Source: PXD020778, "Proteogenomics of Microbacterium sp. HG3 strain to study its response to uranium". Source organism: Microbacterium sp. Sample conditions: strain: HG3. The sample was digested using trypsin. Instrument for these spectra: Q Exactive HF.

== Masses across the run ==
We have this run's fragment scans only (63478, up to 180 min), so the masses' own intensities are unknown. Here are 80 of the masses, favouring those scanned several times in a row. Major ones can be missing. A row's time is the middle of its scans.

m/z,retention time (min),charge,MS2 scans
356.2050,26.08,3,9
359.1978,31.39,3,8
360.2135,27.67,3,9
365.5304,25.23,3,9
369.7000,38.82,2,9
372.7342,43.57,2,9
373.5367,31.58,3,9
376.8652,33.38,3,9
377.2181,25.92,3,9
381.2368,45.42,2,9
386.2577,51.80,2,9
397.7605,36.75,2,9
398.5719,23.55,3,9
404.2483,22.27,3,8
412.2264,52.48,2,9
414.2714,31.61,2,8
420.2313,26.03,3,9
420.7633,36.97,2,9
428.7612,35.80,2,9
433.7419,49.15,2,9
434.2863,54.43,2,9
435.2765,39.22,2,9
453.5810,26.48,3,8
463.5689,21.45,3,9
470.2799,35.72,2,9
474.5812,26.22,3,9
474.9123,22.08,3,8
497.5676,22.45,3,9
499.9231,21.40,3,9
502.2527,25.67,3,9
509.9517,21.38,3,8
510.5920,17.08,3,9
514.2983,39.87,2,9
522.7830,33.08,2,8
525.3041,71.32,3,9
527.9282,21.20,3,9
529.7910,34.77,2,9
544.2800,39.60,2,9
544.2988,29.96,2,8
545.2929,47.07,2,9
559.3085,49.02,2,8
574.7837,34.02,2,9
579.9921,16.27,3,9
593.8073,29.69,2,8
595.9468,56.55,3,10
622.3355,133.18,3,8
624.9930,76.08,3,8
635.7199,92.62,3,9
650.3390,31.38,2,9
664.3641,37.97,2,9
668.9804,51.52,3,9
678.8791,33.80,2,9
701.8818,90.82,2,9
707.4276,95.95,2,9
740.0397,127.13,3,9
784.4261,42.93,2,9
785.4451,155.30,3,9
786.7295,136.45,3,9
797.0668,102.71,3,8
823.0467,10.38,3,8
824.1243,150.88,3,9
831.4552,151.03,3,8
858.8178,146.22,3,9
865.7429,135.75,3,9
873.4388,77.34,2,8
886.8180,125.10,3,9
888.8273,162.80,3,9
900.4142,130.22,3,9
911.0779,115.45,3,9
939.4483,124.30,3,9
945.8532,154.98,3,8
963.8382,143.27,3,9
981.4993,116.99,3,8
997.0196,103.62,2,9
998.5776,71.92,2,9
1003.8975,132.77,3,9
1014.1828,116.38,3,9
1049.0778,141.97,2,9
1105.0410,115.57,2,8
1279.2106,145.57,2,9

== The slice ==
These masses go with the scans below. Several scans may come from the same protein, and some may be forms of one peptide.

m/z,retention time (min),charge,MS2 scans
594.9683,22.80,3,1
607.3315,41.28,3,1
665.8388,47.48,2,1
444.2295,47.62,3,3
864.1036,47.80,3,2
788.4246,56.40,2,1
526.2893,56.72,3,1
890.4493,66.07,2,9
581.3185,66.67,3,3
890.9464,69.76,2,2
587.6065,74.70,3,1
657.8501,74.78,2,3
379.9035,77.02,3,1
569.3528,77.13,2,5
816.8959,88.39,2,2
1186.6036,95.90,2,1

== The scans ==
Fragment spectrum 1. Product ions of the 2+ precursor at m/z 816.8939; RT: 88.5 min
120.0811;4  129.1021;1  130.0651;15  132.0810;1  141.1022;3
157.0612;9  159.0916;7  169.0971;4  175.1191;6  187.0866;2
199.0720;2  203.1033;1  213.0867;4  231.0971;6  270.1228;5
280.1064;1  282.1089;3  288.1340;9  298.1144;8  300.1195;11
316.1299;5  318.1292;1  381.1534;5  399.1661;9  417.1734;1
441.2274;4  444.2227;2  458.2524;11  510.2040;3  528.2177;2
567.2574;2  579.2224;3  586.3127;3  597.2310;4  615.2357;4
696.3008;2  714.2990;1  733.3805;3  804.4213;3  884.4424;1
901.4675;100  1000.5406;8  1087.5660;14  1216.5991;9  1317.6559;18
ID: EWTESVPAFQPWR
Match probability: 99%
Annotation:
mz,ion
175.12,y1 +R
458.25,y3 +PW
586.31,y4 +Q
733.38,y5 +F
804.42,y6 +A
901.47,y7 +P
1000.54,y8 +V
1087.57,y9 +S
1216.60,y10 +E
1317.66,y11 +T
316.13,b2 +EW
417.17,b3 +T
441.23,y3-NH3
884.44,y7-NH3
298.11,b2-H2O
399.17,b3-H2O
528.22,b4-H2O
615.24,b5-H2O
714.30,b6-H2O
288.13,a2
141.10,int(PA-CO)
169.10,int(PA)
203.10,int(TE-CO)
213.09,int(TE-H2O)
231.10,int(TE)
300.12,int(TES-H2O)
318.13,int(TES)
444.22,int(PAFQ)
120.08,immonium F
159.09,immonium W

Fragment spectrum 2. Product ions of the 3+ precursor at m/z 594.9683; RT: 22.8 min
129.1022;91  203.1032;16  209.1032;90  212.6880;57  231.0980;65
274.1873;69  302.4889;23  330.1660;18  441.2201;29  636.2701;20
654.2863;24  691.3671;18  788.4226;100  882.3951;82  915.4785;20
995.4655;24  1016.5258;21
ID: HAGETGTIDLPLHERH
Match probability: 90%
Annotation:
mz,ion
441.22,y3 +ERH
691.37,y5 +LH
788.42,y6 +P
1016.53,y8 +DL
209.10,b2 +HA
654.29,b7
882.40,b9 +ID
995.47,b10 +L
636.27,b7-H2O
203.10,int(ET-CO)
231.10,int(ET)
330.17,int(TID)

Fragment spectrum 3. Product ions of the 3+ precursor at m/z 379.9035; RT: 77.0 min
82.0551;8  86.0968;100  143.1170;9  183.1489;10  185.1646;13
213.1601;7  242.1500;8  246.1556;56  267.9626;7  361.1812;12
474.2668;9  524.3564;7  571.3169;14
ID: IVALGLPIDAR
Match probability: 99%
Protein: DNA starvation/stationary phase protection protein (NMQ05_09340, A0ACD4B1F5, Microbacterium maritypicum)
Annotation:
mz,ion
246.16,y2 +AR
361.18,y3 +D
474.27,y4 +I
571.32,y5 +P
213.16,b2 +IV
185.16,a2
242.15,int(ALG)
86.10,immonium L/I

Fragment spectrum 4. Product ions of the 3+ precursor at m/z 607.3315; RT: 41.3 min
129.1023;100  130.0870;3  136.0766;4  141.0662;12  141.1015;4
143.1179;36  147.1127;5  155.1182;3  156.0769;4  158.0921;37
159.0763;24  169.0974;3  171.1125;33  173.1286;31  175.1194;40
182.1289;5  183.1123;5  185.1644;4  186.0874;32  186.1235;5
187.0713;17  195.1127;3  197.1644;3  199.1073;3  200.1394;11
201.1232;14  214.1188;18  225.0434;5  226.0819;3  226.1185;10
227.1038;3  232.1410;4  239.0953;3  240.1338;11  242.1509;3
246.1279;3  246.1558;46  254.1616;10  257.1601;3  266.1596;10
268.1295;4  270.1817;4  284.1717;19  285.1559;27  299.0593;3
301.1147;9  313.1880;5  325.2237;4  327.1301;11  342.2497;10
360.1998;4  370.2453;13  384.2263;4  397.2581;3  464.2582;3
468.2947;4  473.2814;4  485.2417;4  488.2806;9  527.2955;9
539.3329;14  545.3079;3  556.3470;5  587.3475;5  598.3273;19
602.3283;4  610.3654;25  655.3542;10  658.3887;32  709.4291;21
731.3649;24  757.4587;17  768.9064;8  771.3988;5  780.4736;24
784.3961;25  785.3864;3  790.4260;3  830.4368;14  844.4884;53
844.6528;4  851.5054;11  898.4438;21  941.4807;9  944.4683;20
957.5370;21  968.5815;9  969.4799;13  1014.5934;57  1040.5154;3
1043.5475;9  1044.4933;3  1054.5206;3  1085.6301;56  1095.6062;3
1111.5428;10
ID: RAGELAGENAAAVAAALHK
Match probability: 99%
Protein: Cytidylate kinase (cmk, A0AAD3X681, Microbacterium maritypicum)
Annotation:
mz,ion
147.11,y1 +K
284.17,y2 +H
397.26,y3 +L
468.29,y4 +A
539.33,y5 +A
610.37,y6 +A
709.43,y7 +V
780.47,y8 +A
851.51,y9 +A
527.30,b5
598.33,b6 +A
655.35,b7 +G
784.40,b8 +E
898.44,b9 +N
969.48,b10 +A
485.24,b10²⁺
1040.52,b11 +A
1111.54,b12 +A
768.91,b17²⁺
129.10,y1-H2O
130.09,y1-NH3
266.16,y2-H2O
941.48,a10

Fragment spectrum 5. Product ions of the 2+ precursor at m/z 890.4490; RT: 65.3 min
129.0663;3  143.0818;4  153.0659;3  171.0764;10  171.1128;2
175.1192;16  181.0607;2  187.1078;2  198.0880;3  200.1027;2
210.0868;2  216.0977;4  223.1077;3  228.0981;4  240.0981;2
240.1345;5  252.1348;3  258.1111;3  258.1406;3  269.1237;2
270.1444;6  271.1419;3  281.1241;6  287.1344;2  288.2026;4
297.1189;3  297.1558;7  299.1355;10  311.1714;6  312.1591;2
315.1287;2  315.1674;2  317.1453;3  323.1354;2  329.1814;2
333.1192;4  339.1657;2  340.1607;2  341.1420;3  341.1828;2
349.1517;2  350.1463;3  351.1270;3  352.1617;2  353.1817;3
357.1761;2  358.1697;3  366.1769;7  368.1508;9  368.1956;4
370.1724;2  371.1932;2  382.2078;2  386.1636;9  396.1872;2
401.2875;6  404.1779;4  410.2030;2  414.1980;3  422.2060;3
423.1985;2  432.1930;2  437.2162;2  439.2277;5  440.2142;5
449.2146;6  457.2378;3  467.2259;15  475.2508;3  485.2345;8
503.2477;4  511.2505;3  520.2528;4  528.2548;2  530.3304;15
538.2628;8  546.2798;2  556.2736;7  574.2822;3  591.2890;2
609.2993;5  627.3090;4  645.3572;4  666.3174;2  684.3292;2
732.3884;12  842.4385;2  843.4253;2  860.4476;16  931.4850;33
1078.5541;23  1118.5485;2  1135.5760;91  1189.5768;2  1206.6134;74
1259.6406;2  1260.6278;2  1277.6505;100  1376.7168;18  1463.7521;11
ID: AGSTSVAAGFAQSDELIR
Match probability: 99%
Protein: DNA starvation/stationary phase protection protein (NMQ05_09340, A0ACD4B1F5, Microbacterium maritypicum)
Annotation:
mz,ion
175.12,y1 +R
288.20,y2 +I
401.29,y3 +L
530.33,y4 +E
645.36,y5 +D
732.39,y6 +S
860.45,y7 +Q
931.49,y8 +A
1078.55,y9 +F
1135.58,y10 +G
1206.61,y11 +A
1277.65,y12 +A
1376.72,y13 +V
1463.75,y14 +S
129.07,b2 +AG
216.10,b3 +S
317.15,b4 +T
404.18,b5 +S
503.25,b6 +V
574.28,b7 +A
842.44,y7-H2O
843.43,y7-NH3
1118.55,y10-NH3
1189.58,y11-NH3
1259.64,y12-H2O
1260.63,y12-NH3
198.09,b3-H2O
299.14,b4-H2O
386.16,b5-H2O
485.23,b6-H2O
556.27,b7-H2O
627.31,b8-H2O
684.33,b9-H2O
475.25,a6
143.08,int(AA)
171.11,int(VA)
187.11,int(SV)
200.10,int(AQ)
269.12,int(AQS-H2O)
287.13,int(AQS)
329.18,int(SVAA)

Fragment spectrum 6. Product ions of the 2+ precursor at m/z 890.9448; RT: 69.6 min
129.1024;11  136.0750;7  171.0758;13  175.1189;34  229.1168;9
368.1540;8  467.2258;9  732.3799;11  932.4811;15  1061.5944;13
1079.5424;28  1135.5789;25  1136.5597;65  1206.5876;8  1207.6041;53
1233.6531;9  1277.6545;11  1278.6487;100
Compared with scan 5, the neutral mass is about 0.99 Da heavier. Shared peaks include that scan's y1 and y6. Moved by the same mass: that scan's y8 to 932.48, y9 to 1079.54, y10 to 1136.56, y11 to 1207.60, y12 to 1278.65.
ID: AGSTSVAAGFAQ[+0.9840]SDELIR
Match probability: 85%
Protein: DNA starvation/stationary phase protection protein (NMQ05_09340, A0ACD4B1F5, Microbacterium maritypicum)
Annotation:
mz,ion
175.12,y1 +R
732.38,y6
932.48,y8 +AQ[+0.9840]
1079.54,y9 +F
1136.56,y10 +G
1207.60,y11 +A
1278.65,y12 +A

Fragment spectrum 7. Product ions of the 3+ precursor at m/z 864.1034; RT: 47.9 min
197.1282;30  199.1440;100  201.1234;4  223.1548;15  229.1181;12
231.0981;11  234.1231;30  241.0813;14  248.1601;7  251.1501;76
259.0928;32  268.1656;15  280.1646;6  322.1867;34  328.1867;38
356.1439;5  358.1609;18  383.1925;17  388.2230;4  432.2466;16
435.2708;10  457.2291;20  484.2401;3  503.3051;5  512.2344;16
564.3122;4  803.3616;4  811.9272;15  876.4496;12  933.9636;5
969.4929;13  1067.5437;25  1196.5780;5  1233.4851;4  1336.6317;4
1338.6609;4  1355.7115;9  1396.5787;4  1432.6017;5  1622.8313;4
ID: VVEEPVADEPVAPAVETPEETRAR
Match probability: 90%
Annotation:
mz,ion
503.31,y4
811.93,y15²⁺
876.45,y16²⁺ +E
933.96,y17²⁺ +D
1067.54,y20²⁺ +PVA
1196.58,y22²⁺ +EE
199.14,b2 +VV
328.19,b3 +E
457.23,b4 +E
1338.66,y12-NH3
268.17,int(PVA)
356.14,int(EEP)
358.16,int(VEE)
383.19,int(PVAD)
512.23,int(PVADE)

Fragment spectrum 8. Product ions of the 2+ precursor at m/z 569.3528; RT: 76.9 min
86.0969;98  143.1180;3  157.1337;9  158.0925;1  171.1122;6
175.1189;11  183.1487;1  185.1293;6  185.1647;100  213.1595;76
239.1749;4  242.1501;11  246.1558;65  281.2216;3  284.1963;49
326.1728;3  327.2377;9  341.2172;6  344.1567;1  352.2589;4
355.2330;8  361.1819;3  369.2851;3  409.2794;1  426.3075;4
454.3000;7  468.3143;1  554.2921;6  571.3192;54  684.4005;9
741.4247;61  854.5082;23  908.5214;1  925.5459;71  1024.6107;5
Same neutral mass as scan 3, at another charge and at about the same time. The peaks in common include scan 3's b2, y2, y3 and y5.
ID: IVALGLPIDAR
Match probability: 99%
Protein: DNA starvation/stationary phase protection protein (NMQ05_09340, A0ACD4B1F5, Microbacterium maritypicum)
Annotation:
mz,ion
175.12,y1 +R
246.16,y2 +A
361.18,y3 +D
571.32,y5 +PI
684.40,y6 +L
741.42,y7 +G
854.51,y8 +L
925.55,y9 +A
1024.61,y10 +V
213.16,b2 +IV
284.20,b3 +A
454.30,b5 +LG
158.09,y1-NH3
344.16,y3-NH3
554.29,y5-NH3
908.52,y9-NH3
185.16,a2
426.31,a5
143.12,int(VA-CO)
157.13,int(AL-CO)
171.11,int(VA)
185.13,int(AL)
242.15,int(ALG)
326.17,int(PID)
341.22,int(VALG)
355.23,int(ALGL)
86.10,immonium L/I

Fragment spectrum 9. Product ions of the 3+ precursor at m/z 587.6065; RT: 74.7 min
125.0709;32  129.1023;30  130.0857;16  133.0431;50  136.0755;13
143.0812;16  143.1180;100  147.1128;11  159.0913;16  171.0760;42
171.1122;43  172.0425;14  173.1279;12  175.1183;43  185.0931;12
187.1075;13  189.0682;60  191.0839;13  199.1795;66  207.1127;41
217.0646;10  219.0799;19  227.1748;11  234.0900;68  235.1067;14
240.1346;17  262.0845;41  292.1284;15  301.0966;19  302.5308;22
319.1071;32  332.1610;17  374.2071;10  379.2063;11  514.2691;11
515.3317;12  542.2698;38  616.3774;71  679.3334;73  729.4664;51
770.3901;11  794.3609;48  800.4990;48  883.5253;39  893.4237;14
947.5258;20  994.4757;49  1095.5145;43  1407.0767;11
ID: C[+57.0215]TGLSFTTVDHYFGR
Match probability: 99%
Annotation:
mz,ion
175.12,y1 +R
379.21,y3 +FG
542.27,y4 +Y
679.33,y5 +H
794.36,y6 +D
893.42,y7 +V
994.48,y8 +T
1095.51,y9 +T
262.08,b2 +C[+57.0215]T
319.11,b3 +G
301.10,b3-H2O
133.04,a1
234.09,a2
136.08,immonium Y
Likely also present: LLM[+15.9949]AITGLGIR, 2+, precursor 587.35. Ions: b2 227.17, b3 374.21, y5 515.33, y6 616.38, y8 800.50, y9 947.53

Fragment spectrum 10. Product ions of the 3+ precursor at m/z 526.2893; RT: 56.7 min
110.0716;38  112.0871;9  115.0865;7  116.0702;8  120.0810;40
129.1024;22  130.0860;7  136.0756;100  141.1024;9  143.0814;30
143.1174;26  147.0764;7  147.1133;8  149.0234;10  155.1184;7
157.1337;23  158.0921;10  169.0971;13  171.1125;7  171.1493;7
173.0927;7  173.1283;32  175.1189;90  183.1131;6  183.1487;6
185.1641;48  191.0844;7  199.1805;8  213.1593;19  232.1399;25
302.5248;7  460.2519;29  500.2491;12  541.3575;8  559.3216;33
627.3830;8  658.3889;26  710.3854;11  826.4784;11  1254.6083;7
ID: LVAESSYPAVVVEGR picked at isotope +1
Match probability: 99%
Protein: Cytidylate kinase (cmk, A0AAD3X681, Microbacterium maritypicum)
Annotation:
mz,ion
175.12,y1 +R
232.14,y2 +G
460.25,y4 +VE
559.32,y5 +V
658.39,y6 +V
826.48,y8 +PA
213.16,b2 +LV
158.09,y1-NH3
185.16,a2
141.10,int(PA-CO)
143.12,int(VA-CO)
169.10,int(PA)
171.11,int(VA)
112.09,immonium R-NH3
136.08,immonium Y

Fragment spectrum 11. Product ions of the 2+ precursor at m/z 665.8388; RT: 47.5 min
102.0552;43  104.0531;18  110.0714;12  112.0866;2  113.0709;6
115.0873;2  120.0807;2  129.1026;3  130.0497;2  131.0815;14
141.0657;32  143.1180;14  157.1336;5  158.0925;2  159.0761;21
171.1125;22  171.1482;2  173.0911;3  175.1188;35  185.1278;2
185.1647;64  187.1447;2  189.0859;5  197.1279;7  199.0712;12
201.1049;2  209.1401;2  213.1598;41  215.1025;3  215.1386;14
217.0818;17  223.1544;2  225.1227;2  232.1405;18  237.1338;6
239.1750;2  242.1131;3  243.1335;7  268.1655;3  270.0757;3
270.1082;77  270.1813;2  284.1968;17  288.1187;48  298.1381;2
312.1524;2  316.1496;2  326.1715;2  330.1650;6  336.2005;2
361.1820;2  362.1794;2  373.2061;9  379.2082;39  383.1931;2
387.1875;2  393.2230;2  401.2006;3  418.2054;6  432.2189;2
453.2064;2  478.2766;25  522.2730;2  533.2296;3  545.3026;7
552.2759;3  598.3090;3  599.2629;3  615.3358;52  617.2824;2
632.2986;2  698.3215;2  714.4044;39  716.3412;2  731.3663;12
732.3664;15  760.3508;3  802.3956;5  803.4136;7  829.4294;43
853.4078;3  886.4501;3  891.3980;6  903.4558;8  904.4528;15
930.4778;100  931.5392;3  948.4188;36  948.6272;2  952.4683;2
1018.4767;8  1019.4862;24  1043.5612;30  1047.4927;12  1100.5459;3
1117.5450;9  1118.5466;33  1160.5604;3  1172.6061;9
ID: ASEITDVHVFGR
Match probability: 99%
Annotation:
mz,ion
175.12,y1 +R
232.14,y2 +G
379.21,y3 +F
478.28,y4 +V
615.34,y5 +H
714.40,y6 +V
829.43,y7 +D
930.48,y8 +T
1043.56,y9 +I
1172.61,y10 +E
159.08,b2 +AS
288.12,b3 +E
401.20,b4 +I
617.28,b6 +TD
716.34,b7 +V
853.41,b8 +H
952.47,b9 +V
158.09,y1-NH3
362.18,y3-NH3
598.31,y5-NH3
141.07,b2-H2O
270.11,b3-H2O
383.19,b4-H2O
599.26,b6-H2O
131.08,a2
373.21,a4
187.14,int(IT-CO)
189.09,int(SE-CO)
197.13,int(IT-H2O)
199.07,int(SE-H2O)
209.14,int(VH-CO)
215.10,int(DV)
215.14,int(IT)
217.08,int(SE)
225.12,int(EI-H2O)
237.13,int(VH)
243.13,int(EI)
298.14,int(TDV-H2O)
312.15,int(SEI-H2O)
316.15,int(TDV)
330.17,int(SEI)
336.20,int(VHV)
453.21,int(TDVH)
102.06,immonium E
110.07,immonium H
112.09,immonium R-NH3
120.08,immonium F

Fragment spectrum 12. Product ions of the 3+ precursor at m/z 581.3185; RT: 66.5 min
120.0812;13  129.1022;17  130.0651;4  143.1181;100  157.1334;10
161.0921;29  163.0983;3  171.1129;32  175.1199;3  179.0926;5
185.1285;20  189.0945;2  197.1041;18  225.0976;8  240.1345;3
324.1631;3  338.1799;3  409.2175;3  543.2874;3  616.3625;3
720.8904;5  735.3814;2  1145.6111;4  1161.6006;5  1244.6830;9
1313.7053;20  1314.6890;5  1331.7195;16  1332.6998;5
ID: GLEKDRWFLVSHIAA
Match probability: 99%
Protein: DNA starvation/stationary phase protection protein (NMQ05_09340, A0ACD4B1F5, Microbacterium maritypicum)
Annotation:
mz,ion
161.09,y2 +AA
1314.69,y11
171.11,b2 +GL
543.29,b5 +EKD
1145.61,b9
1244.68,b10 +V
1331.72,b11 +S
1313.71,b11-H2O
143.12,a2
157.13,int(IA-CO)
185.13,int(IA)
197.10,int(SH-CO)
225.10,int(SH)
338.18,int(SHI)
409.22,int(SHIA)
120.08,immonium F

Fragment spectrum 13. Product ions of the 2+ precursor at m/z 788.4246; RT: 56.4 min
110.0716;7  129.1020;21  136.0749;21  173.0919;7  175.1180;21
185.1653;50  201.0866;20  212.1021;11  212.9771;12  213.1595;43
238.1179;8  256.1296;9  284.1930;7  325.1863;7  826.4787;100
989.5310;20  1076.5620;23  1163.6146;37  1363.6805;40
ID: LVAESSYPAVVVEGR
Match probability: 99%
Protein: Cytidylate kinase (cmk, A0AAD3X681, Microbacterium maritypicum)
Annotation:
mz,ion
175.12,y1 +R
826.48,y8
989.53,y9 +Y
1076.56,y10 +S
1163.61,y11 +S
1363.68,y13 +AE
213.16,b2 +LV
284.19,b3 +A
185.17,a2
173.09,int(AE-CO)
201.09,int(AE)
136.07,immonium Y

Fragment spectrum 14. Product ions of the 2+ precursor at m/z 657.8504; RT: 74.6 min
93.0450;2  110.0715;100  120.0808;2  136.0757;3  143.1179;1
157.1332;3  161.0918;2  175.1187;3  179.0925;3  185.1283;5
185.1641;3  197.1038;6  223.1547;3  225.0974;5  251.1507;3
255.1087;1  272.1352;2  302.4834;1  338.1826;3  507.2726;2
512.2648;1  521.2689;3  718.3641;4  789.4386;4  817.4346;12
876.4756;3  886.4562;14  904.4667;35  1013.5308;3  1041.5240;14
Against scan 12, the neutral mass is about 427.25 Da lighter. Recurring here: scan 12's y2. Shifted by that mass: that scan's b9 to 718.36 (b5 here), b10 to 817.43 (b6 here), b11 to 904.47 (b7 here).
ID: DRWFLVSHIAA
Match probability: 99%
Protein: DNA starvation/stationary phase protection protein (NMQ05_09340, A0ACD4B1F5, Microbacterium maritypicum)
Annotation:
mz,ion
161.09,y2 +AA
272.14,b2 +DR
718.36,b5 +WFL
817.43,b6 +V
904.47,b7 +S
1041.52,b8 +H
521.27,b8²⁺
255.11,b2-NH3
886.46,b7-H2O
512.26,b8-H2O²⁺
789.44,a6
876.48,a7
1013.53,a8
157.13,int(IA-CO)
185.13,int(IA)
197.10,int(SH-CO)
223.15,int(HI-CO)
225.10,int(SH)
251.15,int(HI)
338.18,int(SHI)
110.07,immonium H
120.08,immonium F

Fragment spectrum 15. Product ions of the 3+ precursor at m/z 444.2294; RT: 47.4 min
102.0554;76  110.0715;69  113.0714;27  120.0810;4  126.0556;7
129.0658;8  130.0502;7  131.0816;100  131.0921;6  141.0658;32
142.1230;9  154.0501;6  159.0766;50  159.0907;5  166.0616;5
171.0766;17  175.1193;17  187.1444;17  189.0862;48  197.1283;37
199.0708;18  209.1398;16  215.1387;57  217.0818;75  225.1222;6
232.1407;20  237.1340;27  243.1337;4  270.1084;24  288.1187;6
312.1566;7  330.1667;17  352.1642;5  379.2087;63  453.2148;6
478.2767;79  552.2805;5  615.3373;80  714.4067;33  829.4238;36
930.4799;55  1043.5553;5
The same neutral mass as scan 11, in a different charge state and at about the same time. Shared peaks include that scan's y1, y2, y3, y4, y5, y6, y8 and y9.
ID: ASEITDVHVFGR
Match probability: 99%
Annotation:
mz,ion
175.12,y1 +R
232.14,y2 +G
379.21,y3 +F
478.28,y4 +V
615.34,y5 +H
714.41,y6 +V
930.48,y8 +TD
1043.56,y9 +I
159.08,b2 +AS
288.12,b3 +E
141.07,b2-H2O
270.11,b3-H2O
131.08,a2
187.14,int(IT-CO)
189.09,int(SE-CO)
197.13,int(IT-H2O)
199.07,int(SE-H2O)
209.14,int(VH-CO)
215.14,int(IT)
217.08,int(SE)
225.12,int(EI-H2O)
237.13,int(VH)
243.13,int(EI)
312.16,int(SEI-H2O)
330.17,int(SEI)
352.16,int(DVH)
102.06,immonium E
110.07,immonium H
120.08,immonium F

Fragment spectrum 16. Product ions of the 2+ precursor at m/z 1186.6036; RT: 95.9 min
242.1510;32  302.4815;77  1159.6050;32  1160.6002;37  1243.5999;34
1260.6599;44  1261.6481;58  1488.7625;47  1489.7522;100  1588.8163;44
ID: AAVEGLDEVDLTSQ[+0.9840]DVAIEIQR
Match probability: 30%
Runners-up: AAVEGLDEVDLTSQDVAIEIQ[+0.9840]R 25%
Protein: DNA starvation/stationary phase protection protein (NMQ05_09340, A0ACD4B1F5, Microbacterium maritypicum), if the peptide is right
Annotation for the leading candidate:
mz,ion
1159.61,y10
1260.66,y11 +T
1488.76,y13 +DL
242.15,b3 +AAV
1243.60,y11-NH3
1160.60,y10 M+1

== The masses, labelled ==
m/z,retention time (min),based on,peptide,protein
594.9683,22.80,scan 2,HAGETGTIDLPLHERH,-
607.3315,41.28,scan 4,RAGELAGENAAAVAAALHK,cmk
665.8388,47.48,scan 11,ASEITDVHVFGR,-
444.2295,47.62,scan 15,ASEITDVHVFGR,-
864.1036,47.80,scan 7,VVEEPVADEPVAPAVETPEETRAR,-
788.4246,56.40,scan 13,LVAESSYPAVVVEGR,cmk
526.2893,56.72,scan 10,LVAESSYPAVVVEGR picked at isotope +1,cmk
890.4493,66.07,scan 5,AGSTSVAAGFAQSDELIR,DNA starvation/stationary phase protection protein (A0ACD4B1F5)
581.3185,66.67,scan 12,GLEKDRWFLVSHIAA,DNA starvation/stationary phase protection protein (A0ACD4B1F5)
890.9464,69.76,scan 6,AGSTSVAAGFAQ[+0.9840]SDELIR,DNA starvation/stationary phase protection protein (A0ACD4B1F5)
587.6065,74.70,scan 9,C[+57.0215]TGLSFTTVDHYFGR,-
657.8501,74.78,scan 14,DRWFLVSHIAA,DNA starvation/stationary phase protection protein (A0ACD4B1F5)
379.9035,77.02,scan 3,IVALGLPIDAR,DNA starvation/stationary phase protection protein (A0ACD4B1F5)
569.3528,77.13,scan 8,IVALGLPIDAR,DNA starvation/stationary phase protection protein (A0ACD4B1F5)
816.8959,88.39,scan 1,EWTESVPAFQPWR,-
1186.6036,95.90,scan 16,AAVEGLDEVDLTSQ[+0.9840]DVAIEIQR (only a guess),"DNA starvation/stationary phase protection protein (A0ACD4B1F5), if the peptide is right"

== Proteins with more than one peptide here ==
- Scans 3, 5, 6, 8, 12 and 14: 4 peptides of DNA starvation/stationary phase protection protein (NMQ05_09340, A0ACD4B1F5, Microbacterium maritypicum). These scans cover residues 75-85, 93-110 and 147-161 of its 161 residues. Scan 16 may belong here too.
- Scans 4, 10 and 13: 2 peptides of Cytidylate kinase (cmk, A0AAD3X681, Microbacterium maritypicum). These scans cover residues 132-146 and 173-191 of its 239 residues.